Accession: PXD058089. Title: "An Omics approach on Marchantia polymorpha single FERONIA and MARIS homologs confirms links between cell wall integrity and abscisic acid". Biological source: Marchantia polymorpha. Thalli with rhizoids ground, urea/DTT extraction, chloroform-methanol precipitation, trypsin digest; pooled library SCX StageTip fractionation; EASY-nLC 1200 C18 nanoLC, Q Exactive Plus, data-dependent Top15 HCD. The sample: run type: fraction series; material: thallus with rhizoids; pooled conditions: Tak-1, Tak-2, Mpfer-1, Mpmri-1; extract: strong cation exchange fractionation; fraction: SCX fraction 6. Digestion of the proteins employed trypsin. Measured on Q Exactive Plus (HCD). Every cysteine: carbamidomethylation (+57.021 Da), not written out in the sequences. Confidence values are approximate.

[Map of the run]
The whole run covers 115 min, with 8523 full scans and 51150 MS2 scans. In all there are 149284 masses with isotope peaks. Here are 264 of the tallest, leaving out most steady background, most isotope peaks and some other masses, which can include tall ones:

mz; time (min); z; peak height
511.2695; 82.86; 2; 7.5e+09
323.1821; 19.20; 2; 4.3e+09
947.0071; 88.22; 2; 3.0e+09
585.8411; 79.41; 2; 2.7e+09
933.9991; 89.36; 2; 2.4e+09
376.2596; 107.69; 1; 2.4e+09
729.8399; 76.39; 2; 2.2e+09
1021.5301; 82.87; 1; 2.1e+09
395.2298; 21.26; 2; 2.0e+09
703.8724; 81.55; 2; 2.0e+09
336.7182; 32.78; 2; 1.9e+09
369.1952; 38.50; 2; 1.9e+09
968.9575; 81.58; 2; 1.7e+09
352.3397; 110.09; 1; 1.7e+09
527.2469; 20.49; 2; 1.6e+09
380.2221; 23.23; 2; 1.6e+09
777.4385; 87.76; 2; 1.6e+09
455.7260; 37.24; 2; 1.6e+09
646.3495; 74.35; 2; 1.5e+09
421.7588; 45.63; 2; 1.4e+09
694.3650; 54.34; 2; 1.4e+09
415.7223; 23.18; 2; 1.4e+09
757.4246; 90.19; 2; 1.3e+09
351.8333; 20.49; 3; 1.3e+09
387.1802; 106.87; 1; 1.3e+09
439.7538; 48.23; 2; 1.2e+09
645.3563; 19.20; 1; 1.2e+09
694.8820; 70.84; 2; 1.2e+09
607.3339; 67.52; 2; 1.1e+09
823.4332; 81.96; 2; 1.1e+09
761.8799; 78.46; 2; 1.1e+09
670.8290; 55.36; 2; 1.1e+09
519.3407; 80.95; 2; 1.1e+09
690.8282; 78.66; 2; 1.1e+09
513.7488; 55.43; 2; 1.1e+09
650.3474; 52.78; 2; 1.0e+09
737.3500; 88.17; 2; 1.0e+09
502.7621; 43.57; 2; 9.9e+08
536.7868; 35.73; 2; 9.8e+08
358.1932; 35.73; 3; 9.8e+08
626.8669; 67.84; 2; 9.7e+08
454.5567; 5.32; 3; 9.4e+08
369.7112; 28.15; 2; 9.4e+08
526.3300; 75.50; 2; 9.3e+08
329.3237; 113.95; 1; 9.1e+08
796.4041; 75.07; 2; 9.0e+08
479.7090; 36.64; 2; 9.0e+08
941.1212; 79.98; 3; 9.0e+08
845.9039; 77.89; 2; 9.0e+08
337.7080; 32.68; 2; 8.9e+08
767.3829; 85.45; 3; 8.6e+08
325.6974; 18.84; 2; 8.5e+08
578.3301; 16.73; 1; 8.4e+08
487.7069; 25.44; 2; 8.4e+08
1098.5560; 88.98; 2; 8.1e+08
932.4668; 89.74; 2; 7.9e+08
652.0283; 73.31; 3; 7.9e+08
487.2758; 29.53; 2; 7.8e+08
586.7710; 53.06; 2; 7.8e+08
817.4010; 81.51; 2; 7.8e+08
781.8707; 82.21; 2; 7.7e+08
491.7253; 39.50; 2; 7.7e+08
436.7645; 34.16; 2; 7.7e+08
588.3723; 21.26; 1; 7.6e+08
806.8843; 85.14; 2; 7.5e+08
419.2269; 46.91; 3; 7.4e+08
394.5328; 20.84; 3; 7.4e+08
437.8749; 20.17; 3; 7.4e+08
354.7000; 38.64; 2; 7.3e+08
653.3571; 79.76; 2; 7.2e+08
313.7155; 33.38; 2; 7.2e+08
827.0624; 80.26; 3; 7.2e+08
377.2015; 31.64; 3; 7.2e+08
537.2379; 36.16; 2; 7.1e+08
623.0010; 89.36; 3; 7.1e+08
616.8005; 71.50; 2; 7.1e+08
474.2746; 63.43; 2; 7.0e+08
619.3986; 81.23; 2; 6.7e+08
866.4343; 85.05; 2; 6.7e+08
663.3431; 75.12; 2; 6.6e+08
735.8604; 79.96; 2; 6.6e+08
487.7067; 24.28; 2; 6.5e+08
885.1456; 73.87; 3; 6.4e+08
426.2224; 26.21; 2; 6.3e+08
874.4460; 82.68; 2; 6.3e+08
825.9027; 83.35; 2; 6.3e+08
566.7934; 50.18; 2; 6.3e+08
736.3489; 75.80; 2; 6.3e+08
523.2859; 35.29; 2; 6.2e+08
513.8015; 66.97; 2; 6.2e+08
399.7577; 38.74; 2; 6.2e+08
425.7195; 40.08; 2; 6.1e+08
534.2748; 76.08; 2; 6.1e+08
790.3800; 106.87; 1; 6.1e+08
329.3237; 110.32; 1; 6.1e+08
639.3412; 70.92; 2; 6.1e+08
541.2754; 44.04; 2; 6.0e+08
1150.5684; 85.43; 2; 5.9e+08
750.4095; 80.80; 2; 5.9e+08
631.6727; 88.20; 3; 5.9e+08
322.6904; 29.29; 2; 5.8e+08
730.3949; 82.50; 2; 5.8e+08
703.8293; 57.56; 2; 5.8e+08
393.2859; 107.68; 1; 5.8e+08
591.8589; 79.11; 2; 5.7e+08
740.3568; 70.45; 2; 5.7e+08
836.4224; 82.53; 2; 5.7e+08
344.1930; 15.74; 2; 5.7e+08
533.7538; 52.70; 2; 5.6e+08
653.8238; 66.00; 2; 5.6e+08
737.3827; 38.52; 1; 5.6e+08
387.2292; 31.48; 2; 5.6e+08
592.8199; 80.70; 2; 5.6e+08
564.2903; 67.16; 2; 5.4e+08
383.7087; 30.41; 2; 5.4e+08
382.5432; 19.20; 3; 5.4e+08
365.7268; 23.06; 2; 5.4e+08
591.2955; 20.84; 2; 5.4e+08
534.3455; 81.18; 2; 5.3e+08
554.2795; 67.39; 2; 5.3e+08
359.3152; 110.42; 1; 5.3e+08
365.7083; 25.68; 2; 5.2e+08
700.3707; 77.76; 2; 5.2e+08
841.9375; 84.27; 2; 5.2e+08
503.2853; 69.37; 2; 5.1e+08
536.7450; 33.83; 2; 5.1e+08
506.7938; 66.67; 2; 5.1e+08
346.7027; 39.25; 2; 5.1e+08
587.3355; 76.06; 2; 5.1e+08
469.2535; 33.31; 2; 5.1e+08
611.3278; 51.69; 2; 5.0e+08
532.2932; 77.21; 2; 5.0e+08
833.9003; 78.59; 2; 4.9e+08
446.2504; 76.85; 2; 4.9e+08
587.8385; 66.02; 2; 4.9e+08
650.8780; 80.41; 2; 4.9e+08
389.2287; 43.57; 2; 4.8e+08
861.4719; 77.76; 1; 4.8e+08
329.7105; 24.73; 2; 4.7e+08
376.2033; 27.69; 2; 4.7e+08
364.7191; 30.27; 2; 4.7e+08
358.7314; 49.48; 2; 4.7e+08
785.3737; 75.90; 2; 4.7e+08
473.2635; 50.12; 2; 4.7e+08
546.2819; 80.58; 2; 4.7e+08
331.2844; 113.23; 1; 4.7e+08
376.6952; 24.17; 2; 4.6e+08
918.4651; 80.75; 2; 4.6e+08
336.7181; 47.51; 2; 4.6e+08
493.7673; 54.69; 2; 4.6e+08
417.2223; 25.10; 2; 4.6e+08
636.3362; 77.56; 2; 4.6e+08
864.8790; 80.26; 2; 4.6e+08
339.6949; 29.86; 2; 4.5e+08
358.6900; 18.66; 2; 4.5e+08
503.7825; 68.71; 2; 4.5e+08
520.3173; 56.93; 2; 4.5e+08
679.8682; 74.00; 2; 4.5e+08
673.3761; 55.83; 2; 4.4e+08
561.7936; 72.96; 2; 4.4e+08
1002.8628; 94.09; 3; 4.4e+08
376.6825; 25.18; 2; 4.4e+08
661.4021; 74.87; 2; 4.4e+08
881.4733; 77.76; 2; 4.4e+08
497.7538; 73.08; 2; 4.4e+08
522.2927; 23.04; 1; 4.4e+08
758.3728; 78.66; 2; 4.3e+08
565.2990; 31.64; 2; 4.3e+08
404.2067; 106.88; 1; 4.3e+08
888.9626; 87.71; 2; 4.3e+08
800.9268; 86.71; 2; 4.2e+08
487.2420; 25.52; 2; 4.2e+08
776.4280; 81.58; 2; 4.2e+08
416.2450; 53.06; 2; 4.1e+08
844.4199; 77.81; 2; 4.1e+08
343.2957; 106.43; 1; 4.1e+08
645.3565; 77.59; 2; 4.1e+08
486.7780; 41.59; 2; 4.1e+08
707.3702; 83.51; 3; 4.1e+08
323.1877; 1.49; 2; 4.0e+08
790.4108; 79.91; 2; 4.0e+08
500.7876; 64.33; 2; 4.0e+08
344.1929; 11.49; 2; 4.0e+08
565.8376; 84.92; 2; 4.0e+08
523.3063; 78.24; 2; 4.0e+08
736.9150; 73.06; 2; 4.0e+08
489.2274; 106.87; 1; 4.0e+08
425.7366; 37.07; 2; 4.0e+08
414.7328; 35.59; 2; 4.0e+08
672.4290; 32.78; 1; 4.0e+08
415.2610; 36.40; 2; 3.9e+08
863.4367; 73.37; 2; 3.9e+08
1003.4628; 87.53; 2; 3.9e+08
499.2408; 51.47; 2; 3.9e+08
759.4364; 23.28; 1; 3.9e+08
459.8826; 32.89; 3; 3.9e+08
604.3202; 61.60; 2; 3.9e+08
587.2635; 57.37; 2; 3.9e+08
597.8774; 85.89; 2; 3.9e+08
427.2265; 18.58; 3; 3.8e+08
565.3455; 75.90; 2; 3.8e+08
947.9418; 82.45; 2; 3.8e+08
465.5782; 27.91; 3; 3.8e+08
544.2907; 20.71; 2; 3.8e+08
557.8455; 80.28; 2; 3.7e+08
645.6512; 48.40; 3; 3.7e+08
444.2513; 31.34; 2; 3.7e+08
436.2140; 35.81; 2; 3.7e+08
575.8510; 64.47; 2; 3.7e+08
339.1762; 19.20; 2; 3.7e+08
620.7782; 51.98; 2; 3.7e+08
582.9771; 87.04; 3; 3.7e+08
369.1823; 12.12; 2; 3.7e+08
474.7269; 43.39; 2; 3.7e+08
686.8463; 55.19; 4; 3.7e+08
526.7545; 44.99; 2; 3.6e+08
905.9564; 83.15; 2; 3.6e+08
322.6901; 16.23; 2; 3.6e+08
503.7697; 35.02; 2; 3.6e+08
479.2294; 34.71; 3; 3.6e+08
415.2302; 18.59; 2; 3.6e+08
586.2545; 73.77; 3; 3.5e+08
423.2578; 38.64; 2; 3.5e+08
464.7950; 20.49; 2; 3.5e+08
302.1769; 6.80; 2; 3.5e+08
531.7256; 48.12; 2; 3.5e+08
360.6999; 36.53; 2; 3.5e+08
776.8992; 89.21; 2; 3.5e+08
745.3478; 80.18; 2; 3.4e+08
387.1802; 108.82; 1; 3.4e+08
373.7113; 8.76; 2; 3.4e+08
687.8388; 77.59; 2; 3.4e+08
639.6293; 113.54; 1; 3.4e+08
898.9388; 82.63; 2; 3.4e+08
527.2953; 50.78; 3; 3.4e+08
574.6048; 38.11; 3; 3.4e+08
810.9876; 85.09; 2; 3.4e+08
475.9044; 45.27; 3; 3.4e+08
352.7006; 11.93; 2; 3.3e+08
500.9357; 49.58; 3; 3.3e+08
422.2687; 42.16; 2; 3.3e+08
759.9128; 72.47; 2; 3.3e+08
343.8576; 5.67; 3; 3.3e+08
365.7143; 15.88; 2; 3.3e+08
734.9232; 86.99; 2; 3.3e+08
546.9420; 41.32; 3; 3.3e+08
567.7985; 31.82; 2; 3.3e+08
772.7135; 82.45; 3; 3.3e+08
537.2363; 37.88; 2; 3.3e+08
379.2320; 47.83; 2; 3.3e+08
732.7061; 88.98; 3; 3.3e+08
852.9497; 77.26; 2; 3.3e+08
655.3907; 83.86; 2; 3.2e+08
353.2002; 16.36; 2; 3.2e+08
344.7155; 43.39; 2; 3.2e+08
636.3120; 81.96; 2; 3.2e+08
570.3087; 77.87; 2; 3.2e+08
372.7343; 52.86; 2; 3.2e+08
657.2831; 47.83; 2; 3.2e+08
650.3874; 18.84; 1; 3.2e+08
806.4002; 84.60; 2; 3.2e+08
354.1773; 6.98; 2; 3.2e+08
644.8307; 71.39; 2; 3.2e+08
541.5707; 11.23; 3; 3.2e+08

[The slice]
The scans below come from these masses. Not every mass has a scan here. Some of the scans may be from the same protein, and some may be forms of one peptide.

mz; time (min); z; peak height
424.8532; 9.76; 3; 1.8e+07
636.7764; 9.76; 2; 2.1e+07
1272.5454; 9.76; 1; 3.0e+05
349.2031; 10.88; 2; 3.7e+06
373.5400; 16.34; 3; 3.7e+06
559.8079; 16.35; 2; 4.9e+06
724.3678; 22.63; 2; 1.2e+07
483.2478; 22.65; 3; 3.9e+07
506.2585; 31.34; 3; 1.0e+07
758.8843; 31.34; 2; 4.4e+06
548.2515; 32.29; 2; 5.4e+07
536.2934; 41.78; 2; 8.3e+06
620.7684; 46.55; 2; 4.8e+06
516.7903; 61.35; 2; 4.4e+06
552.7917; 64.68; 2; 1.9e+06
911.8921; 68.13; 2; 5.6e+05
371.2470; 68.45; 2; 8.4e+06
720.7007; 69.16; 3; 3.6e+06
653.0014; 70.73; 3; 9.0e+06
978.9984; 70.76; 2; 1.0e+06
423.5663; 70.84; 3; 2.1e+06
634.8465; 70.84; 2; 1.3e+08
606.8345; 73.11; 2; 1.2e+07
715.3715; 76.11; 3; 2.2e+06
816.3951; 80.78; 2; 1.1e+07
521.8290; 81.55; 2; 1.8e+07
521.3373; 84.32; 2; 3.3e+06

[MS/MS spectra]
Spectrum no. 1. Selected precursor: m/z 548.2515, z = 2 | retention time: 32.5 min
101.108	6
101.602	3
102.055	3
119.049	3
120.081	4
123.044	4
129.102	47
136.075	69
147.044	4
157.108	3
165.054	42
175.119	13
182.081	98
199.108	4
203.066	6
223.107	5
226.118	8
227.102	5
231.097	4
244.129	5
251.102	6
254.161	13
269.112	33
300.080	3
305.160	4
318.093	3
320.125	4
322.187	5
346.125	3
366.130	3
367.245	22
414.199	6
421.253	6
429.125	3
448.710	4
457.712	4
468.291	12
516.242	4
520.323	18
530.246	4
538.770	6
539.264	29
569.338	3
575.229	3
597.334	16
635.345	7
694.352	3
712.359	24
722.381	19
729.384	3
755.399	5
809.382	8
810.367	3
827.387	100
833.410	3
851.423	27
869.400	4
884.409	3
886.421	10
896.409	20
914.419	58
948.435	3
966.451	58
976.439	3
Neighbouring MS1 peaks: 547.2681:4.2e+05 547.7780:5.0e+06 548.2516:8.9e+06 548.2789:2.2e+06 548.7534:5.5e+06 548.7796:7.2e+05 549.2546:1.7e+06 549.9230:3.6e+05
Plausible peptides:
1. RPITEDDSY, 0.99
Source protein: ACT domain-containing protein (Mp_7g00560, A0AAF6BUS6)
Peak labels:
- immonium E, 102.055
- immonium Y, 136.075
- y1+, 182.081
- internal DS, 203.066
- internal TE, 231.097
- y2-H2O+, 251.102
- b2+, 254.161
- y2+, 269.112
- internal DDS-H2O, 300.080
- internal DDS, 318.093
- internal TED, 346.125
- y3-H2O+, 366.130
- b3+, 367.245
- b7++, 414.199
- b8-H2O++, 448.710
- b8++, 457.712
- b4+, 468.291
- a5+, 569.338
- b5+, 597.334
- b6-H2O+, 694.352
- b6+, 712.359
- b7-H2O+, 809.382
- b7-NH3+, 810.367
- b7+, 827.387
- a8+, 886.421
- b8-H2O+, 896.409
- b8+, 914.419
Probable co-eluting peptide: KDESDVVFR, charge 2, m/z 547.78; its peaks: y1+ 175.119, b2+ 244.129, y2+ 322.187, y3+ 421.253, y4+ 520.323, b5+ 575.229, y5+ 635.345, y6+ 722.381, y7+ 851.423, y8+ 966.451

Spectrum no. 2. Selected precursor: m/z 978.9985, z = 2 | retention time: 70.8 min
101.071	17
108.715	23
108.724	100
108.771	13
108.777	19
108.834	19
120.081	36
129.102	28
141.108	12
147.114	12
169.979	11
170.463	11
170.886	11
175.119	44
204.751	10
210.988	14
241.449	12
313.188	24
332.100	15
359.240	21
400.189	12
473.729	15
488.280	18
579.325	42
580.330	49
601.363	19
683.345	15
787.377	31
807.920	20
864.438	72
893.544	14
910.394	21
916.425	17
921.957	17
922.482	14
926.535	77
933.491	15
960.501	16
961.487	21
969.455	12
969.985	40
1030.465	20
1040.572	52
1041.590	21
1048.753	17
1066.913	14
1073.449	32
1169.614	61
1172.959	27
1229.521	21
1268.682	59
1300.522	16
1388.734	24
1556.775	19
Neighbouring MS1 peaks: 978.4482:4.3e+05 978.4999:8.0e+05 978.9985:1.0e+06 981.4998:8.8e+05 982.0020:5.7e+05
Plausible peptides:
1. LDNGCKVENPEVLEAIR selected as M+1, 0.99
Source protein: ACT domain-containing protein (Mp_7g00560, A0AAF6BUS6)
Peak labels:
- y1+, 175.119
- internal NGC, 332.100
- y3+, 359.240
- b4+, 400.189
- y4+, 488.280
- y5+, 601.363
- b7+, 787.377
- y15++, 864.438
- b8+, 916.425
- y16++, 921.957
- y8+, 926.535
- precursor-NH3++, 969.985
- b9+, 1030.465
- y9+, 1040.572
- y10+, 1169.614
- y11+, 1268.682

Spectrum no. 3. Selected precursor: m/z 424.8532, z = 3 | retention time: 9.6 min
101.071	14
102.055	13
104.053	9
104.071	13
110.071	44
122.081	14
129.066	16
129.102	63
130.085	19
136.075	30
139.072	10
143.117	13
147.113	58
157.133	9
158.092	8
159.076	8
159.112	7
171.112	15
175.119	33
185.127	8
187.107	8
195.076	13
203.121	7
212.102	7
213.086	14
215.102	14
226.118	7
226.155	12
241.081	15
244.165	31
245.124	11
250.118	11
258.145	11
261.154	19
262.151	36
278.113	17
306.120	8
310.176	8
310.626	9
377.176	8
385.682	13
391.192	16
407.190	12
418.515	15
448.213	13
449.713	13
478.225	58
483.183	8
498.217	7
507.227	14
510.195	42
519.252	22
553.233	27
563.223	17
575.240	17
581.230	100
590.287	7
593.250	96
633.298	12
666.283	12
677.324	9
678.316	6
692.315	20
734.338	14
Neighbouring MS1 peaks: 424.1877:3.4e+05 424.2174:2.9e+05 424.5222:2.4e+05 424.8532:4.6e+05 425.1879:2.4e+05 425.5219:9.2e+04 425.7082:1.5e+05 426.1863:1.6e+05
Plausible peptides:
1. HGEEGAVDSESR, 0.99
Source protein: TPX2 C-terminal domain-containing protein (AXG93_517s1340, A0A176VI50)
Peak labels:
- internal GA-CO, 101.071
- immonium E, 102.055
- immonium H, 110.071
- internal GA, 129.066
- internal AV-CO, 143.117
- y1-NH3+, 158.092
- internal AV, 171.112
- y1+, 175.119
- internal VD-CO, 187.107
- internal VD, 215.102
- y2-NH3+, 245.124
- y2+, 262.151
- b3-H2O+, 306.120
- y3+, 391.192
- y4+, 478.225
- b5+, 510.195
- a6+, 553.233
- b6-H2O+, 563.223
- y5-H2O+, 575.240
- b6+, 581.230
- y5+, 593.250
- y6+, 692.315

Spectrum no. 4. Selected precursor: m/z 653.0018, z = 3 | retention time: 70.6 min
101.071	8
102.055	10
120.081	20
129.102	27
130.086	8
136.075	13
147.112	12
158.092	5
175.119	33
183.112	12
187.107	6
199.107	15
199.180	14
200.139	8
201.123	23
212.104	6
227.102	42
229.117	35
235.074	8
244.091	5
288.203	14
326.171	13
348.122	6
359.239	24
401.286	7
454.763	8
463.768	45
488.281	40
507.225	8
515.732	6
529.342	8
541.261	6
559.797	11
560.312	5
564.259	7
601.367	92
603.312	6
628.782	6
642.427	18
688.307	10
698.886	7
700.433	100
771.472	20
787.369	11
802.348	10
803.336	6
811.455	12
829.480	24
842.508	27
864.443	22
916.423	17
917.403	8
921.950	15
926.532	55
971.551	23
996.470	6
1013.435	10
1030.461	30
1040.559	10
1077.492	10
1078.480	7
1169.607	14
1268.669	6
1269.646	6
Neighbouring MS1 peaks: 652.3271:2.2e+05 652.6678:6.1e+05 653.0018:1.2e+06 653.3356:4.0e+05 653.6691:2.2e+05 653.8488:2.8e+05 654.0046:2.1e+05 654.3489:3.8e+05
Plausible peptides:
1. LDNGCKVENPEVLEAIR selected as M+1, 0.99
Source protein: ACT domain-containing protein (Mp_7g00560, A0AAF6BUS6)
Peak labels:
- immonium E, 102.055
- y1-NH3+, 158.092
- y1+, 175.119
- internal PE-CO, 199.107
- a2+, 201.123
- internal NP, 212.104
- internal PE, 227.102
- b2+, 229.117
- internal EN, 244.091
- y2+, 288.203
- internal PEV, 326.171
- y3+, 359.239
- y8-H2O++, 454.763
- y8++, 463.768
- y4+, 488.281
- b9-NH3++, 507.225
- b9++, 515.732
- b10++, 564.259
- y5+, 601.367
- b11++, 628.782
- b6+, 688.307
- y12++, 698.886
- y6+, 700.433
- b7+, 787.369
- y7-H2O+, 811.455
- y7+, 829.480
- y15++, 864.443
- b8+, 916.423
- y16++, 921.950
- y8+, 926.532
- b9-NH3+, 1013.435
- b9+, 1030.461
- y9+, 1040.559
- y10+, 1169.607
- y11+, 1268.669

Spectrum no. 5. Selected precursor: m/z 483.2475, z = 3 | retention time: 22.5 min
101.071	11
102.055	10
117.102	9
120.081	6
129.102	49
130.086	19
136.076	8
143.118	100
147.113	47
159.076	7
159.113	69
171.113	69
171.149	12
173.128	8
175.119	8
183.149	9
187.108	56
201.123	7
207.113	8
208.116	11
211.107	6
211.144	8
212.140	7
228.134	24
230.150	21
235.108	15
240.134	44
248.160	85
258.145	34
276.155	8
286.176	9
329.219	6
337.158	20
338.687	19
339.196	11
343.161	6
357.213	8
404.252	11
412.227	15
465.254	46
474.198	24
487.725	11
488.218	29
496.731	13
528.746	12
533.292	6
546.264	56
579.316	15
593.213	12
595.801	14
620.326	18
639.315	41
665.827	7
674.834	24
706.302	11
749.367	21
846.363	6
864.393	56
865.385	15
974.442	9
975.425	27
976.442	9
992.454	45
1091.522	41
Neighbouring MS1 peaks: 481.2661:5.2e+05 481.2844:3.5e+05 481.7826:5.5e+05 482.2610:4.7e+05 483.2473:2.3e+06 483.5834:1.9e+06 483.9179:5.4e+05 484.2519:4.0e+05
Plausible peptides:
1. VASVVQDESEKEK, 0.99
Source protein: ACT domain-containing protein (Mp_7g00560, A0AAF6BUS6)
Peak labels:
- immonium Q, 101.071
- immonium E, 102.055
- y1-H2O+, 129.102
- y1-NH3+, 130.086
- a2+, 143.118
- y1+, 147.113
- internal AS, 159.076
- internal SV-CO, 159.113
- b2+, 171.113
- internal SV, 187.108
- internal VQ, 228.134
- a3+, 230.150
- b3-H2O+, 240.134
- b3+, 258.145
- y2+, 276.155
- internal SVV, 286.176
- a4+, 329.219
- internal VQD, 343.161
- b4+, 357.213
- y3+, 404.252
- y8-H2O++, 487.725
- y8-NH3++, 488.218
- y8++, 496.731
- y4+, 533.292
- y9++, 546.264
- y10++, 595.801
- y5+, 620.326
- y11++, 639.315
- y12-H2O++, 665.827
- y12++, 674.834
- y6+, 749.367
- y7+, 864.393
- y8-H2O+, 974.442
- y8-NH3+, 975.425
- y8+, 992.454
- y9+, 1091.522

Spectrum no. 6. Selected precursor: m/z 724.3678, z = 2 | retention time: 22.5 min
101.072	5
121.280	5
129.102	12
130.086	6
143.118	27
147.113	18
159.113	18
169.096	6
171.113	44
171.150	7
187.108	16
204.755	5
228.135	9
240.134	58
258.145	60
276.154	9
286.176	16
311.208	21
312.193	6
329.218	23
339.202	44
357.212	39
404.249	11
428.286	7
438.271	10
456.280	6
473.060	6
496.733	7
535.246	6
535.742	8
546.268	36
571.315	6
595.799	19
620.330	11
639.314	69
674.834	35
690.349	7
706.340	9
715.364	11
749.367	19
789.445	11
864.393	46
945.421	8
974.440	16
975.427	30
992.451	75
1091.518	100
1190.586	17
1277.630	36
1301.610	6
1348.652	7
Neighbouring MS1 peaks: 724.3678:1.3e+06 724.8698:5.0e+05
Same neutral mass as scan 5, at another charge and at about the same time. Recurring here: scan 5's y7+, y8+, y8++, y9+, y9++, y10++, y11++ and y12++.
Plausible peptides:
1. VASVVQDESEKEK, 0.99
Source protein: ACT domain-containing protein (Mp_7g00560, A0AAF6BUS6)
Peak labels:
- immonium Q, 101.072
- y1-H2O+, 129.102
- y1-NH3+, 130.086
- a2+, 143.118
- y1+, 147.113
- internal SV-CO, 159.113
- internal SV-H2O, 169.096
- b2+, 171.113
- internal SV, 187.108
- internal VQ, 228.135
- b3-H2O+, 240.134
- b3+, 258.145
- y2+, 276.154
- internal SVV, 286.176
- a4+, 329.218
- b4-H2O+, 339.202
- b4+, 357.212
- y3+, 404.249
- a5+, 428.286
- b5-H2O+, 438.271
- b5+, 456.280
- y8++, 496.733
- y9++, 546.268
- y10++, 595.799
- y5+, 620.330
- y11++, 639.314
- y12++, 674.834
- precursor-H2O++, 715.364
- y6+, 749.367
- y7+, 864.393
- y8-H2O+, 974.440
- y8-NH3+, 975.427
- y8+, 992.451
- y9+, 1091.518
- y10+, 1190.586
- y11+, 1277.630
- b12+, 1301.610
- y12+, 1348.652

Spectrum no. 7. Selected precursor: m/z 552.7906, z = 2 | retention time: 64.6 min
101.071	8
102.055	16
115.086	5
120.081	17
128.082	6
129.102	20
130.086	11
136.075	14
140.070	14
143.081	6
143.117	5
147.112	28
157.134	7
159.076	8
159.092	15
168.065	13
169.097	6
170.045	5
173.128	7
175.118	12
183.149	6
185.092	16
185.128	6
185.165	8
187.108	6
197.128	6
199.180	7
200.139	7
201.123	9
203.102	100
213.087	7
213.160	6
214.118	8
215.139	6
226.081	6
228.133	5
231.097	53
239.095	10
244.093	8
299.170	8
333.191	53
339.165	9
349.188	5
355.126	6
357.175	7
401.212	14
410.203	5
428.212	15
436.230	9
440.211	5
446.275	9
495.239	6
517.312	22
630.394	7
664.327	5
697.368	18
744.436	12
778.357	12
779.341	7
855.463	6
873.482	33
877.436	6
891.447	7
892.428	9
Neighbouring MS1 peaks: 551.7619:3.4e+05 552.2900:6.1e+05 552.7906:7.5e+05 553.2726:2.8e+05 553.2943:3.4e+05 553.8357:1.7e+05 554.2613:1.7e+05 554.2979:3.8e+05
Plausible peptides:
1. TEENIAIWK selected as M+1, 0.99
Source protein: Uncharacterized protein (AXG93_4620s1840, A0A176VX24)
Peak labels:
- immonium E, 102.055
- y1-H2O+, 129.102
- y1-NH3+, 130.086
- y1+, 147.112
- internal IA-CO, 157.134
- immonium W, 159.092
- internal IA, 185.128
- internal NI-CO, 200.139
- a2+, 203.102
- b2-H2O+, 213.087
- internal EN-H2O, 226.081
- internal NI, 228.133
- b2+, 231.097
- internal EN, 244.093
- internal NIA, 299.170
- y2+, 333.191
- internal ENI-H2O, 339.165
- internal ENI, 357.175
- internal ENIA, 428.212
- y3+, 446.275
- y4+, 517.312
- y5+, 630.394
- y6+, 744.436
- y7-H2O+, 855.463
- y7+, 873.482

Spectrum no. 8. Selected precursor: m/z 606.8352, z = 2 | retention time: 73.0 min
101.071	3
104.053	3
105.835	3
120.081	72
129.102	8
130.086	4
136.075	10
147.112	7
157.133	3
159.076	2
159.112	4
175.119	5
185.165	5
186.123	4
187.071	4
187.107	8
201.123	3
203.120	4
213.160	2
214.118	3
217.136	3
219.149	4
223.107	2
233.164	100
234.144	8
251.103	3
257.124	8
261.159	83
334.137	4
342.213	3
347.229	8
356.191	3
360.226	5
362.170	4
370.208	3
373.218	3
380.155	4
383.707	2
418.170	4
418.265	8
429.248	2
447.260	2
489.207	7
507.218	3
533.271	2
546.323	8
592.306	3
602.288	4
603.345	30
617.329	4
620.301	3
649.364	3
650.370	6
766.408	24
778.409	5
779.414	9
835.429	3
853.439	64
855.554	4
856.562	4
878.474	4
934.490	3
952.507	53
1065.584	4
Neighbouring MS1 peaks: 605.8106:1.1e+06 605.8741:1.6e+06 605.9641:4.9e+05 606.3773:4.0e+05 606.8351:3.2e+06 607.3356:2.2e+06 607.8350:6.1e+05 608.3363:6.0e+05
Plausible peptides:
1. FLVSYGGAALSK, 0.99
Source protein: ACT domain-containing protein (Mp_7g00560, A0AAF6BUS6)
Peak labels:
- immonium F, 120.081
- y1-H2O+, 129.102
- y1-NH3+, 130.086
- immonium Y, 136.075
- y1+, 147.112
- internal VS-CO, 159.112
- internal LV-CO, 185.165
- internal VS, 187.107
- internal LS, 201.123
- internal LV, 213.160
- internal SY-CO, 223.107
- a2+, 233.164
- y2+, 234.144
- internal SY, 251.103
- internal GGAA, 257.124
- b2+, 261.159
- b3-H2O+, 342.213
- y3+, 347.229
- b3+, 360.226
- y8++, 383.707
- y4+, 418.265
- b4-H2O+, 429.248
- b4+, 447.260
- y6+, 546.323
- b5-H2O+, 592.306
- y7+, 603.345
- y8+, 766.408
- y9-H2O+, 835.429
- y9+, 853.439
- y10-H2O+, 934.490
- y10+, 952.507
- y11+, 1065.584
Probable co-eluting peptide: GEFVEYIPTR, charge 2, m/z 605.81; its peaks: y1+ 175.119, b2+ 187.071, b3+ 334.137, y3+ 373.218, y5+ 649.364, y6+ 778.409

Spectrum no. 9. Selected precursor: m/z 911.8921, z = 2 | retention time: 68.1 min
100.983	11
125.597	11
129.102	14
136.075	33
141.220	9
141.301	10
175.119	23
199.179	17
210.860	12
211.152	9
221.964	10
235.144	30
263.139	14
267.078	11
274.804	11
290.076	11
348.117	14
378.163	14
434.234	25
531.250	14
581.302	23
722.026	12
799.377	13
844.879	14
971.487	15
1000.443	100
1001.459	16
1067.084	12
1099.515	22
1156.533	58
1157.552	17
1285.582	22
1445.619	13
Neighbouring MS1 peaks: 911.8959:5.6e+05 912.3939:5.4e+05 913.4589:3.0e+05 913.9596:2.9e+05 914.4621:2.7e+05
Plausible peptides:
1. VYDCEGVSNSMFASTR, 0.99
Source protein: Uncharacterized protein (Mp_3g02570, A0AAF6AWR2)
Peak labels:
- immonium Y, 136.075
- y1+, 175.119
- a2+, 235.144
- b2+, 263.139
- b3+, 378.163
- y4+, 434.234
- y5+, 581.302
- y7+, 799.377
- y9+, 1000.443
- y10+, 1099.515
- y11+, 1156.533
- y12+, 1285.582
- y13+, 1445.619

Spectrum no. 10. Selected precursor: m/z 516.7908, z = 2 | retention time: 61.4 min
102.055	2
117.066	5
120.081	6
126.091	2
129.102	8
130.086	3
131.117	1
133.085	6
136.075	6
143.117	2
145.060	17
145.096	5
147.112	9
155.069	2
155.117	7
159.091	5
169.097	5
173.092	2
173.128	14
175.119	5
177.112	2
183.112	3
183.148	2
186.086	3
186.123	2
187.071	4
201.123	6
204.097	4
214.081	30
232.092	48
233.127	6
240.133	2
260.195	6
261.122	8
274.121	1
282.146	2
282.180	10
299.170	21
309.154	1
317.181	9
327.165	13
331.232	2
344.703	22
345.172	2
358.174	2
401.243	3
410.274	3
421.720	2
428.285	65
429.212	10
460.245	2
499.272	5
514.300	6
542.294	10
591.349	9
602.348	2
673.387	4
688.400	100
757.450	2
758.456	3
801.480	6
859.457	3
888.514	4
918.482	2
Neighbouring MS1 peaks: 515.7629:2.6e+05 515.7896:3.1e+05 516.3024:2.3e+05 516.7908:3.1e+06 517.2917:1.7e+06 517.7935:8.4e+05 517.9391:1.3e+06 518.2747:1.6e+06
Plausible peptides:
1. SGSLPYPALK, 0.99
Source protein: TPX2 C-terminal domain-containing protein (AXG93_517s1340, A0A176VI50)
Peak labels:
- a2+, 117.066
- y1-H2O+, 129.102
- y1-NH3+, 130.086
- immonium Y, 136.075
- b2+, 145.060
- y1+, 147.112
- internal PA, 169.097
- internal SL-CO, 173.128
- internal SL-H2O, 183.112
- internal SL, 201.123
- a3+, 204.097
- b3-H2O+, 214.081
- b3+, 232.092
- internal PY-CO, 233.127
- y2+, 260.195
- internal PY, 261.122
- internal PAL, 282.180
- a4+, 317.181
- b4-H2O+, 327.165
- y3+, 331.232
- y6++, 344.703
- b4+, 345.172
- internal PYP, 358.174
- y7++, 401.243
- y4-H2O+, 410.274
- y4+, 428.285
- internal PYPA, 429.212
- internal PYPAL, 542.294
- y5+, 591.349
- y6+, 688.400
- y7+, 801.480
- y8+, 888.514

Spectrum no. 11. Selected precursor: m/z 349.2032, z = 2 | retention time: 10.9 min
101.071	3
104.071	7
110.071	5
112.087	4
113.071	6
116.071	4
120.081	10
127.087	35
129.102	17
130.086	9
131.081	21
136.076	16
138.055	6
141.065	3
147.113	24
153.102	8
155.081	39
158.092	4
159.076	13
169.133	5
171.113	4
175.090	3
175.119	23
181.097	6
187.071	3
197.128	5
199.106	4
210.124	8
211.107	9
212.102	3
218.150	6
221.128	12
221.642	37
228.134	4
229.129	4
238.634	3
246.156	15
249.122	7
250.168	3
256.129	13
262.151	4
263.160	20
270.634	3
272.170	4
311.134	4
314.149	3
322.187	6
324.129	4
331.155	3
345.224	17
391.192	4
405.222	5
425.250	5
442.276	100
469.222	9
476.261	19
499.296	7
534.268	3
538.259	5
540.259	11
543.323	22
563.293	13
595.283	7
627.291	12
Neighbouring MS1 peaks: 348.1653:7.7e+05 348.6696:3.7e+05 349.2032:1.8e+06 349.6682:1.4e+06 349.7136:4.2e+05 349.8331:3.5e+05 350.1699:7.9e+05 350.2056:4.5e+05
Plausible peptides:
1. GPTPVAR, 0.80
Source protein: TPX2 C-terminal domain-containing protein (AXG93_517s1340, A0A176VI50), if the peptide is right
Peak labels:
- immonium R-NH3, 112.087
- a2+, 127.087
- b2+, 155.081
- y1-NH3+, 158.092
- internal PV-CO, 169.133
- internal VA, 171.113
- y1+, 175.119
- internal PT-H2O, 181.097
- internal PV, 197.128
- internal PT, 199.106
- y4++, 221.642
- a3+, 228.134
- y2-NH3+, 229.129
- y2+, 246.156
- b3+, 256.129
- y5-H2O++, 263.160
- y3+, 345.224
- y4-NH3+, 425.250
- y4+, 442.276
- y5+, 543.323

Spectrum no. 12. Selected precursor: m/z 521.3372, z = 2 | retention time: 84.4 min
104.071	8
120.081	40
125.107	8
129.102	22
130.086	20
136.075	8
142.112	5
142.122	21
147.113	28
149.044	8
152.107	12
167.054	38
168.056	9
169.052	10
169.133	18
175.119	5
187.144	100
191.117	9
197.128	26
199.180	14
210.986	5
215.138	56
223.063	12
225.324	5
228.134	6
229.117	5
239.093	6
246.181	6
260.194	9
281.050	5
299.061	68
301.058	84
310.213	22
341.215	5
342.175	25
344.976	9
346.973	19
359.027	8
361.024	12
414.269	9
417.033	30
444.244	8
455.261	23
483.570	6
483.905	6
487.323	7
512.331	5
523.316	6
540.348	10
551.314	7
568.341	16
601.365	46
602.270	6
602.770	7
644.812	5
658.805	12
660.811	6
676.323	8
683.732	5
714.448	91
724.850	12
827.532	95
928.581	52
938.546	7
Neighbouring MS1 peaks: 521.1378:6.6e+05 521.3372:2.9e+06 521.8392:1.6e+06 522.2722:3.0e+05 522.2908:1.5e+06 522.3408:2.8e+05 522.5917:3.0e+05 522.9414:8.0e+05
Plausible peptides:
1. LTILNNLLK, 0.99
Source protein: ACT domain-containing protein (Mp_7g00560, A0AAF6BUS6)
Peak labels:
- y1-H2O+, 129.102
- y1-NH3+, 130.086
- y1+, 147.113
- a2+, 187.144
- b2-H2O+, 197.128
- b2+, 215.138
- internal LN, 228.134
- y2+, 260.194
- b3-H2O+, 310.213
- internal ILN, 341.215
- internal LNN, 342.175
- y7++, 414.269
- internal ILNN, 455.261
- y4+, 487.323
- precursor-H2O++, 512.331
- y5+, 601.365
- y6+, 714.448
- y7+, 827.532
- y8+, 928.581

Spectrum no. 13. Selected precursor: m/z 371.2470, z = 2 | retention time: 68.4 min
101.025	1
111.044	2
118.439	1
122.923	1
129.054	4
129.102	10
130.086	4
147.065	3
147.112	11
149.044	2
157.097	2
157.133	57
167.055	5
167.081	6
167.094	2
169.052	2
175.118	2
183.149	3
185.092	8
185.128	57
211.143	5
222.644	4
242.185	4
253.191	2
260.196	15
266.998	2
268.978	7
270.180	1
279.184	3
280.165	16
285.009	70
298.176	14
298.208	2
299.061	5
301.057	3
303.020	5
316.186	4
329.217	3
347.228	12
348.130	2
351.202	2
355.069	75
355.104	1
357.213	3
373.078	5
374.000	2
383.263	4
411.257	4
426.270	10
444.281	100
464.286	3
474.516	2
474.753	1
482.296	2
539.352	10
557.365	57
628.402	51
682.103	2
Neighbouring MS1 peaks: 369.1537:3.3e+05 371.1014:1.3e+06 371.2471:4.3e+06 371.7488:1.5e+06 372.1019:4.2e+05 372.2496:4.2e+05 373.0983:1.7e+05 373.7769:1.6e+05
Plausible peptides:
1. LAIPSIK, 0.50
2. LALPSLK, 0.50
These differ only by I and L, which have the same mass.
Source protein: TPX2 C-terminal domain-containing protein (AXG93_517s1340, A0A176VI50)
Peak labels for the first candidate:
- y1-H2O+, 129.102
- y1-NH3+, 130.086
- y1+, 147.112
- internal PS-CO, 157.097
- a2+, 157.133
- internal PS-H2O, 167.081
- internal IP-CO, 183.149
- internal PS, 185.092
- b2+, 185.128
- internal IP, 211.143
- y4++, 222.644
- y2-H2O+, 242.185
- y2+, 260.196
- y5-H2O++, 270.180
- y5++, 279.184
- internal IPS-H2O, 280.165
- internal IPS, 298.176
- y3-H2O+, 329.217
- y3+, 347.228
- internal IPSI, 411.257
- y4-H2O+, 426.270
- y4+, 444.281
- b5-H2O+, 464.286
- b5+, 482.296
- y5-H2O+, 539.352
- y5+, 557.365
- y6+, 628.402

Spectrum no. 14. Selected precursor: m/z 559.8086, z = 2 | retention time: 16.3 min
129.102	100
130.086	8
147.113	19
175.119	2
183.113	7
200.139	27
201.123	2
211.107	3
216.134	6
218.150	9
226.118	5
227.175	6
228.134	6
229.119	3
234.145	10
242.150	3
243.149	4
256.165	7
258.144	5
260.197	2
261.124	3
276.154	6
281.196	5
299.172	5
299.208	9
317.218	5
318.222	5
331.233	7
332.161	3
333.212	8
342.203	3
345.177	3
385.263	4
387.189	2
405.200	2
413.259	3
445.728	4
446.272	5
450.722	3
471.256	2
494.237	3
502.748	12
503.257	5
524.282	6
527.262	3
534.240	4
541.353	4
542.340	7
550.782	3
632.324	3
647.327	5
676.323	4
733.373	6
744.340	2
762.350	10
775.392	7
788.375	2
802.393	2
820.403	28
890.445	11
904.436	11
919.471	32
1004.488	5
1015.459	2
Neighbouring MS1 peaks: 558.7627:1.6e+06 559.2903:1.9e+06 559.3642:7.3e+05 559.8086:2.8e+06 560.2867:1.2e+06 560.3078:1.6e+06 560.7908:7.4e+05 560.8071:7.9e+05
Plausible peptides:
1. AKVSTEGDLAK, 0.99
Source protein: ACT domain-containing protein (Mp_7g00560, A0AAF6BUS6)
Peak labels:
- y1-H2O+, 129.102
- y1-NH3+, 130.086
- y1+, 147.113
- b2-NH3+, 183.113
- b2+, 200.139
- y2-NH3+, 201.123
- y2+, 218.150
- b3-H2O+, 281.196
- b3+, 299.208
- y3+, 331.233
- y10++, 524.282
- y6+, 632.324
- y7+, 733.373
- b8+, 788.375
- y8-H2O+, 802.393
- y8+, 820.403
- y9+, 919.471
Probable co-eluting peptide: SKEVDDGITR, charge 2, m/z 560.29; its peaks: y1+ 175.119, b2+ 216.134, b3+ 345.177, y4+ 446.272, y6+ 676.323, y7+ 775.392, y8+ 904.436

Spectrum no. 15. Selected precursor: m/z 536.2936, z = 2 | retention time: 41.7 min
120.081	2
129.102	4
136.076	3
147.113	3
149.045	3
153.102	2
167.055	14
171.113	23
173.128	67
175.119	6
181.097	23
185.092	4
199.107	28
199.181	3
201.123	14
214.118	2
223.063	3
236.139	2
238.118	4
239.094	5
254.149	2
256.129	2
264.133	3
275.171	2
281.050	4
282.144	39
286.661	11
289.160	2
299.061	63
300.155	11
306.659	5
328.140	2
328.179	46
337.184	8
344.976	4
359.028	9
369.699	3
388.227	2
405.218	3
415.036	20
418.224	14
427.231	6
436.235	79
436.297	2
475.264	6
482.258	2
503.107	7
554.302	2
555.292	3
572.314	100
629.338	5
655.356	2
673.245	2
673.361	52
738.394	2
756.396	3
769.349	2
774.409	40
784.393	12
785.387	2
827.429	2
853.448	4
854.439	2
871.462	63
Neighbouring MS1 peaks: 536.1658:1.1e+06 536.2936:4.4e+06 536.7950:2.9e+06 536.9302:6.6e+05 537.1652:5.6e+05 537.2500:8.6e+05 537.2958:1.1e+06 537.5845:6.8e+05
Plausible peptides:
1. SLPTTPSVNR, 0.99
Source protein: TPX2 C-terminal domain-containing protein (AXG93_517s1340, A0A176VI50)
Peak labels:
- internal PT-CO, 171.113
- a2+, 173.128
- y1+, 175.119
- internal PT-H2O, 181.097
- internal PS, 185.092
- internal PT, 199.107
- b2+, 201.123
- internal VN, 214.118
- internal PTT-H2O, 282.144
- y5++, 286.661
- y2+, 289.160
- internal PTT, 300.155
- y6-H2O++, 328.179
- y6++, 337.184
- y3+, 388.227
- y8-H2O++, 427.231
- y8++, 436.235
- y4+, 475.264
- b5-H2O+, 482.258
- y5-H2O+, 554.302
- y5-NH3+, 555.292
- y5+, 572.314
- y6-H2O+, 655.356
- y6+, 673.361
- y7-H2O+, 756.396
- y7+, 774.409
- y8-H2O+, 853.448
- y8-NH3+, 854.439
- y8+, 871.462

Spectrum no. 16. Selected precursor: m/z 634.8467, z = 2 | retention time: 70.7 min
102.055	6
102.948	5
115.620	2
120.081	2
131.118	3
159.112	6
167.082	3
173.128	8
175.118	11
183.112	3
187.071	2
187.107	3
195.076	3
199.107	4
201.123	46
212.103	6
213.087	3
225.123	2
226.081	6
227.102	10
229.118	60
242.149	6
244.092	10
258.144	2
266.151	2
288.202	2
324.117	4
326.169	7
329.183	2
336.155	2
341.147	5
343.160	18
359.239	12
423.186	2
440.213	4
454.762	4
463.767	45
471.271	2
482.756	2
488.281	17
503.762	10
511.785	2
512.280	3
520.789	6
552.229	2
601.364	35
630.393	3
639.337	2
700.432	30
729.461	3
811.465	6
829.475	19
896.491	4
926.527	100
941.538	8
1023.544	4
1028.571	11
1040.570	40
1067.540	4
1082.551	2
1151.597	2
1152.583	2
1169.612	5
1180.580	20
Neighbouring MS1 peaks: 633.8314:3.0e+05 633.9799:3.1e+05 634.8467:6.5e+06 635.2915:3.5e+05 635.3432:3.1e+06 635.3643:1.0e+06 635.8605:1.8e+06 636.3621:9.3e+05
Plausible peptides:
1. VENPEVLEAIR, 0.99
Source protein: ACT domain-containing protein (Mp_7g00560, A0AAF6BUS6)
Peak labels:
- immonium E, 102.055
- y1+, 175.118
- internal PE-CO, 199.107
- a2+, 201.123
- internal NP, 212.103
- internal EN-H2O, 226.081
- internal PE, 227.102
- b2+, 229.118
- internal EN, 244.092
- y2+, 288.202
- internal PEV, 326.169
- internal ENP, 341.147
- b3+, 343.160
- y3+, 359.239
- b4-NH3+, 423.186
- b4+, 440.213
- y8-H2O++, 454.762
- y8++, 463.767
- y4+, 488.281
- y9-H2O++, 511.785
- y9-NH3++, 512.280
- y9++, 520.789
- b5-NH3+, 552.229
- y5+, 601.364
- internal PEVLEA, 639.337
- y6+, 700.432
- y7-H2O+, 811.465
- y7+, 829.475
- y8+, 926.527
- y9-NH3+, 1023.544
- y9+, 1040.570
- y10-H2O+, 1151.597
- y10-NH3+, 1152.583
- y10+, 1169.612

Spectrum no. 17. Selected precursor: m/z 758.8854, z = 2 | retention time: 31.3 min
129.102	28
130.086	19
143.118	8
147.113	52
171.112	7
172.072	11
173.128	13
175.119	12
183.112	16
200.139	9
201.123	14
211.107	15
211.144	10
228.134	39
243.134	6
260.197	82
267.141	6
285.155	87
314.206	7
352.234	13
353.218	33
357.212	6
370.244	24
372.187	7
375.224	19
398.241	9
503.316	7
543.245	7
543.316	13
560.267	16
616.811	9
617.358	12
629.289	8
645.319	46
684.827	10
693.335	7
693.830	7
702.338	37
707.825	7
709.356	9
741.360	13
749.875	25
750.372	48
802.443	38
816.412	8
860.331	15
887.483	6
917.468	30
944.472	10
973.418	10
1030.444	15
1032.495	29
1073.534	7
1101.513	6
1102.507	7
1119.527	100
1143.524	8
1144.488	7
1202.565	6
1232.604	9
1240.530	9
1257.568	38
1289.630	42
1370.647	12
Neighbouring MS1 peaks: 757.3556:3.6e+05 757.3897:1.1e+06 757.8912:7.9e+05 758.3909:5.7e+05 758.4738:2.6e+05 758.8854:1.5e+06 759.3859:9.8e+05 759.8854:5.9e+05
Plausible peptides:
1. LNGLSDDGQNKDIK, 0.99
Source protein: TPX2 C-terminal domain-containing protein (AXG93_517s1340, A0A176VI50)
Peak labels:
- y1-H2O+, 129.102
- y1-NH3+, 130.086
- internal GL-CO, 143.118
- y1+, 147.113
- internal GL, 171.112
- internal NG, 172.072
- internal LS-CO, 173.128
- internal LS-H2O, 183.112
- a2+, 200.139
- internal LS, 201.123
- b2-NH3+, 211.107
- b2+, 228.134
- y2+, 260.197
- b3-H2O+, 267.141
- b3+, 285.155
- y3-H2O+, 357.212
- a4+, 370.244
- internal NGLS, 372.187
- y3+, 375.224
- b4+, 398.241
- y4+, 503.316
- y10++, 560.267
- y11++, 616.811
- y5+, 617.358
- b12++, 629.289
- y12++, 645.319
- y13-H2O++, 693.335
- y13-NH3++, 693.830
- y13++, 702.338
- precursor-H2O++, 749.875
- precursor-NH3++, 750.372
- y7+, 802.443
- y8+, 917.468
- y9+, 1032.495
- y10-H2O+, 1101.513
- y10-NH3+, 1102.507
- y10+, 1119.527
- y11+, 1232.604
- b12+, 1257.568
- y12+, 1289.630
- b13+, 1370.647

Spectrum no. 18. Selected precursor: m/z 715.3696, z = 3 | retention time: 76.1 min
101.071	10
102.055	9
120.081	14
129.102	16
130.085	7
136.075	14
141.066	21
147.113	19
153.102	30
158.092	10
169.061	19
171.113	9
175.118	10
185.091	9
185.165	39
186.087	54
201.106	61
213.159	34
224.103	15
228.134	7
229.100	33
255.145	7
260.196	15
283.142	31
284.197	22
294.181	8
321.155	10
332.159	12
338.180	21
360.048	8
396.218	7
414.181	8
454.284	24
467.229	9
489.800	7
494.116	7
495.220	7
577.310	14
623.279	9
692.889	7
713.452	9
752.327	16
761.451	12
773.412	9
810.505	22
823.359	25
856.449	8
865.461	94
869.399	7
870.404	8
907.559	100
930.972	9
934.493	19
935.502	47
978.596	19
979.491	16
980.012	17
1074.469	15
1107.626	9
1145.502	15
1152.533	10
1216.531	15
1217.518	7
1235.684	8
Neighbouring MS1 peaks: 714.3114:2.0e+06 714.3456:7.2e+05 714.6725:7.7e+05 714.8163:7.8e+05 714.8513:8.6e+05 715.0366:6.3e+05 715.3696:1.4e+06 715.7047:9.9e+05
Plausible peptides:
1. ANPMPSFYQEAPPPKVEIK selected as M+1, 0.99
Source protein: TPX2 C-terminal domain-containing protein (AXG93_517s1340, A0A176VI50)
Peak labels:
- immonium Q, 101.071
- immonium E, 102.055
- immonium F, 120.081
- y1-H2O+, 129.102
- y1-NH3+, 130.085
- immonium Y, 136.075
- y1+, 147.113
- a2+, 158.092
- b2-NH3+, 169.061
- internal PS, 185.091
- b2+, 186.087
- internal PM-CO, 201.106
- internal PM, 229.100
- a3+, 255.145
- y2+, 260.196
- b3+, 283.142
- internal PSF, 332.159
- b4+, 414.181
- y8++, 454.284
- y9++, 489.800
- internal PSFY, 495.220
- internal PSFYQ, 623.279
- y6+, 713.452
- internal PSFYQE, 752.327
- y13++, 773.412
- y7+, 810.505
- y15-H2O++, 856.449
- y15++, 865.461
- y8+, 907.559
- y16++, 930.972
- y9+, 978.596
- y17++, 979.491
- y10+, 1107.626
- y11+, 1235.684

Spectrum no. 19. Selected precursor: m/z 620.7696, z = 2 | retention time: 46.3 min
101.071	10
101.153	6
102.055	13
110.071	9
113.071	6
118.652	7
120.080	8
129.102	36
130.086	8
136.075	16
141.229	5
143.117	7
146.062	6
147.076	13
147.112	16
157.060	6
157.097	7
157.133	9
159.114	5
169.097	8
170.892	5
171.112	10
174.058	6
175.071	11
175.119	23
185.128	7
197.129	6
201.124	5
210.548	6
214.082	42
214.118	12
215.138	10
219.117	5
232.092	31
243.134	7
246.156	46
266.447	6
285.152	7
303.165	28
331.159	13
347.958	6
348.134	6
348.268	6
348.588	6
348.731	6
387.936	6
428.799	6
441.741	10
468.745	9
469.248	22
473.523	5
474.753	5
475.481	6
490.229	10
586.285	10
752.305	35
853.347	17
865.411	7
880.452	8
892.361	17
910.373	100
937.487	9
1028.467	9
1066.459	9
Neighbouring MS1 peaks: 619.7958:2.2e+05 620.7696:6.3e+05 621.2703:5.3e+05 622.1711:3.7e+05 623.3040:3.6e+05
Plausible peptides:
1. SSGVGTMMEDAR, 0.99
Source protein: TPX2 C-terminal domain-containing protein (AXG93_517s1340, A0A176VI50)
Peak labels:
- immonium E, 102.055
- internal GV-CO, 129.102
- a2+, 147.076
- b2-H2O+, 157.060
- internal GV, 157.097
- b2+, 175.071
- y1+, 175.119
- b3-H2O+, 214.082
- internal GVG, 214.118
- b3+, 232.092
- y2+, 246.156
- a4+, 303.165
- b4+, 331.159
- y4+, 490.229
- y6+, 752.305
- y7+, 853.347
- y8-H2O+, 892.361
- y8+, 910.373
- y10+, 1066.459

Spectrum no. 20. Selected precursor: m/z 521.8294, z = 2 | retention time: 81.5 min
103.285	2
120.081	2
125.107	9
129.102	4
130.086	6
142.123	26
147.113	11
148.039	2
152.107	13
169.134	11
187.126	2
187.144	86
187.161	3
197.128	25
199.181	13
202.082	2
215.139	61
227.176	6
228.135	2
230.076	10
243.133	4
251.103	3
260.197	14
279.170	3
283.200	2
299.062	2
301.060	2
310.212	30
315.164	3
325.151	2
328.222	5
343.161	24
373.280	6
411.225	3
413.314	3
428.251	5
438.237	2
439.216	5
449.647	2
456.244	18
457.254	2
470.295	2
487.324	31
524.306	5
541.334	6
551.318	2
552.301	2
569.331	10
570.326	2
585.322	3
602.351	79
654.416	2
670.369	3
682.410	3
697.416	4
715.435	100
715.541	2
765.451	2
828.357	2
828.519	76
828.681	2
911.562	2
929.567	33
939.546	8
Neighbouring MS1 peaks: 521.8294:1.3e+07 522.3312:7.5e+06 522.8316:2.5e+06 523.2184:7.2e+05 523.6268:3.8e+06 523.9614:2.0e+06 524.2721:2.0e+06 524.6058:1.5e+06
Against scan 12, the neutral mass is about 0.98 Da heavier. Shared peaks include that scan's b2+, y1+, y2+ and y4+. Shifted by that mass: scan 12's y5+ to 602.351, y6+ to 715.435, y7+ to 828.519, y8+ to 929.567.
Plausible peptides:
1. LTILN[+0.9840]NLLK, 0.98
Source protein: ACT domain-containing protein (Mp_7g00560, A0AAF6BUS6)
Peak labels:
- y1-H2O+, 129.102
- y1-NH3+, 130.086
- y1+, 147.113
- a2+, 187.144
- b2-H2O+, 197.128
- internal IL-CO, 199.181
- internal N[+0.9840]N-CO, 202.082
- b2+, 215.139
- internal IL, 227.176
- internal NL, 228.135
- internal N[+0.9840]N, 230.076
- y2+, 260.197
- b3-H2O+, 310.212
- b3+, 328.222
- internal LN[+0.9840]N, 343.161
- y3+, 373.280
- internal ILN[+0.9840]N, 456.244
- y4-NH3+, 470.295
- y4+, 487.324
- y5-NH3+, 585.322
- y5+, 602.351
- y6+, 715.435
- b7-H2O+, 765.451
- y7+, 828.519
- y8-H2O+, 911.562
- y8+, 929.567

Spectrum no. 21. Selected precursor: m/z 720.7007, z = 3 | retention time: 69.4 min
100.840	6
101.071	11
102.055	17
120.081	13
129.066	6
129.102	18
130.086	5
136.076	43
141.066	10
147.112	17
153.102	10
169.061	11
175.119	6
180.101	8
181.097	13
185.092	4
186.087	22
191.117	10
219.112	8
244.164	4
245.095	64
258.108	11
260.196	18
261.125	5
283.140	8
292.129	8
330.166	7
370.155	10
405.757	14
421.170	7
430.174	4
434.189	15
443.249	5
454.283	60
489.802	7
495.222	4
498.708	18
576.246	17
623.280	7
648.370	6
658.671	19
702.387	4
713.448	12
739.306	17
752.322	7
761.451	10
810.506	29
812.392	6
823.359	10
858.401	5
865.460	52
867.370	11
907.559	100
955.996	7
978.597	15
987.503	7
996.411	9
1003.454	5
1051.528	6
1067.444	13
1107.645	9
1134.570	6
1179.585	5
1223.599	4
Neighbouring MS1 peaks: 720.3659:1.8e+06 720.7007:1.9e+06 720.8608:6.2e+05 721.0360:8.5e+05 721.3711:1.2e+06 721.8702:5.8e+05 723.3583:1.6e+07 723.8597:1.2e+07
Plausible peptides:
1. ANPM[+15.9949]PSFYQEAPPPKVEIK selected as M+1, 0.98
Source protein: TPX2 C-terminal domain-containing protein (AXG93_517s1340, A0A176VI50)
Peak labels:
- immonium Q, 101.071
- immonium E, 102.055
- immonium F, 120.081
- y1-H2O+, 129.102
- y1-NH3+, 130.086
- immonium Y, 136.076
- y1+, 147.112
- b2-NH3+, 169.061
- internal PS, 185.092
- b2+, 186.087
- internal PM[+15.9949], 245.095
- internal QE, 258.108
- y2+, 260.196
- b3+, 283.140
- internal YQ, 292.129
- y7++, 405.757
- internal YQE, 421.170
- b4+, 430.174
- y8++, 454.283
- y9++, 489.802
- internal PSFY, 495.222
- internal PM[+15.9949]PSF, 576.246
- internal PSFYQ, 623.280
- internal PPPKVE, 648.370
- y17+++, 658.671
- y6+, 713.448
- internal PM[+15.9949]PSFY, 739.306
- internal PSFYQE, 752.322
- y7+, 810.506
- y15++, 865.460
- y8+, 907.559
- y9+, 978.597
- y17++, 987.503
- y10+, 1107.645

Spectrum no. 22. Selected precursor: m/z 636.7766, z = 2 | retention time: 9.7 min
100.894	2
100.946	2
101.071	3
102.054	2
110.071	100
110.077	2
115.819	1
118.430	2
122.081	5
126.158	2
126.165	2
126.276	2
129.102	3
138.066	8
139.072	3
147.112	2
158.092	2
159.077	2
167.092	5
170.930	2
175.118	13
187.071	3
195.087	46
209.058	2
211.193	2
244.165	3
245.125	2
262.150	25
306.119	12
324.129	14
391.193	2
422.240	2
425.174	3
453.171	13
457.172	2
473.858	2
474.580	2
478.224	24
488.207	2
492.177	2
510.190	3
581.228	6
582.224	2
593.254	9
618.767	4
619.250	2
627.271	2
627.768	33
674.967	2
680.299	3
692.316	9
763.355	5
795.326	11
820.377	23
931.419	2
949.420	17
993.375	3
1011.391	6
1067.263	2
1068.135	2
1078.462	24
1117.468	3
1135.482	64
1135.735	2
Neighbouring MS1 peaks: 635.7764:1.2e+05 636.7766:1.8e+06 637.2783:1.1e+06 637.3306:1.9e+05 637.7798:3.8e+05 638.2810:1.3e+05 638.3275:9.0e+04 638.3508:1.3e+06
The same neutral mass as scan 3, at another charge and at about the same time. Recurring here: that scan's b5+, b6+, y1+, y2+, y3+, y4+, y5+ and y6+.
Plausible peptides:
1. HGEEGAVDSESR, 0.99
Source protein: TPX2 C-terminal domain-containing protein (AXG93_517s1340, A0A176VI50)
Peak labels:
- immonium E, 102.054
- immonium H, 110.071
- y1-NH3+, 158.092
- internal GE-CO, 159.077
- a2+, 167.092
- y1+, 175.118
- internal GE, 187.071
- b2+, 195.087
- y2-NH3+, 245.125
- y2+, 262.150
- b3-H2O+, 306.119
- b3+, 324.129
- y3+, 391.193
- a4+, 425.174
- b4+, 453.171
- y4+, 478.224
- b5-H2O+, 492.177
- b5+, 510.190
- b6+, 581.228
- y5+, 593.254
- precursor-H2O++, 627.768
- b7+, 680.299
- y6+, 692.316
- y7+, 763.355
- b8+, 795.326
- y8+, 820.377
- y9+, 949.420
- b10+, 1011.391
- y10+, 1078.462
- y11-H2O+, 1117.468
- y11+, 1135.482

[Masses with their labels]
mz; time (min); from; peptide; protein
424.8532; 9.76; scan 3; HGEEGAVDSESR; TPX2 C-terminal domain-containing protein (A0A176VI50)
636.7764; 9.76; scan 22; HGEEGAVDSESR; TPX2 C-terminal domain-containing protein (A0A176VI50)
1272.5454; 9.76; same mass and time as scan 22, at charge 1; HGEEGAVDSESR; TPX2 C-terminal domain-containing protein (A0A176VI50)
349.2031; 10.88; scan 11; GPTPVAR (uncertain); TPX2 C-terminal domain-containing protein (A0A176VI50), if the peptide is right
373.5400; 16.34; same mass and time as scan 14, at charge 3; AKVSTEGDLAK; ACT domain-containing protein (A0AAF6BUS6)
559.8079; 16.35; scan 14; AKVSTEGDLAK; ACT domain-containing protein (A0AAF6BUS6)
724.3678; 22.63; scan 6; VASVVQDESEKEK; ACT domain-containing protein (A0AAF6BUS6)
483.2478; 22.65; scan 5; VASVVQDESEKEK; ACT domain-containing protein (A0AAF6BUS6)
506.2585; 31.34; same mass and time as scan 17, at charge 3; LNGLSDDGQNKDIK; TPX2 C-terminal domain-containing protein (A0A176VI50)
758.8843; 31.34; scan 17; LNGLSDDGQNKDIK; TPX2 C-terminal domain-containing protein (A0A176VI50)
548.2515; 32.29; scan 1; RPITEDDSY; ACT domain-containing protein (A0AAF6BUS6)
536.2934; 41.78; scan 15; SLPTTPSVNR; TPX2 C-terminal domain-containing protein (A0A176VI50)
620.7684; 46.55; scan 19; SSGVGTMMEDAR; TPX2 C-terminal domain-containing protein (A0A176VI50)
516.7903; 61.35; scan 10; SGSLPYPALK; TPX2 C-terminal domain-containing protein (A0A176VI50)
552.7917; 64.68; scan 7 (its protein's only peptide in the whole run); TEENIAIWK selected as M+1; Uncharacterized protein (A0A176VX24) (rests on one peptide)
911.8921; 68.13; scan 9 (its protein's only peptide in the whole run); VYDCEGVSNSMFASTR; Uncharacterized protein (A0AAF6AWR2) (rests on one peptide)
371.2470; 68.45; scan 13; LAIPSIK (I or L uncertain); TPX2 C-terminal domain-containing protein (A0A176VI50)
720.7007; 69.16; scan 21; ANPM[+15.9949]PSFYQEAPPPKVEIK selected as M+1; TPX2 C-terminal domain-containing protein (A0A176VI50)
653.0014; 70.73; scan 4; LDNGCKVENPEVLEAIR selected as M+1; ACT domain-containing protein (A0AAF6BUS6)
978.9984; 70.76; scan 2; LDNGCKVENPEVLEAIR selected as M+1; ACT domain-containing protein (A0AAF6BUS6)
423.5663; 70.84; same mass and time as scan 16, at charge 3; VENPEVLEAIR; ACT domain-containing protein (A0AAF6BUS6)
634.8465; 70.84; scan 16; VENPEVLEAIR; ACT domain-containing protein (A0AAF6BUS6)
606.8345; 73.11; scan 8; FLVSYGGAALSK; ACT domain-containing protein (A0AAF6BUS6)
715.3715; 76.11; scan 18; ANPMPSFYQEAPPPKVEIK selected as M+1; TPX2 C-terminal domain-containing protein (A0A176VI50)
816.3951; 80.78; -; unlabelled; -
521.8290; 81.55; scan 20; LTILN[+0.9840]NLLK; ACT domain-containing protein (A0AAF6BUS6)
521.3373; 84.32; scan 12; LTILNNLLK; ACT domain-containing protein (A0AAF6BUS6)

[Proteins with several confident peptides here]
- Scans 1, 2, 4, 5, 6, 8, 12, 14, 16 and 20: 7 peptides of ACT domain-containing protein (Mp_7g00560, A0AAF6BUS6). These scans cover residues 81-93, 144-154, 162-187, 272-283 and 299-307 of its 307 residues.
- Scans 3, 10, 13, 15, 17, 18, 19, 21 and 22: 7 peptides of TPX2 C-terminal domain-containing protein (AXG93_517s1340, A0A176VI50). These scans cover residues 205-226, 263-269, 312-321, 390-408, 426-437 and 450-463 of its 636 residues. Scan 11 may belong here too.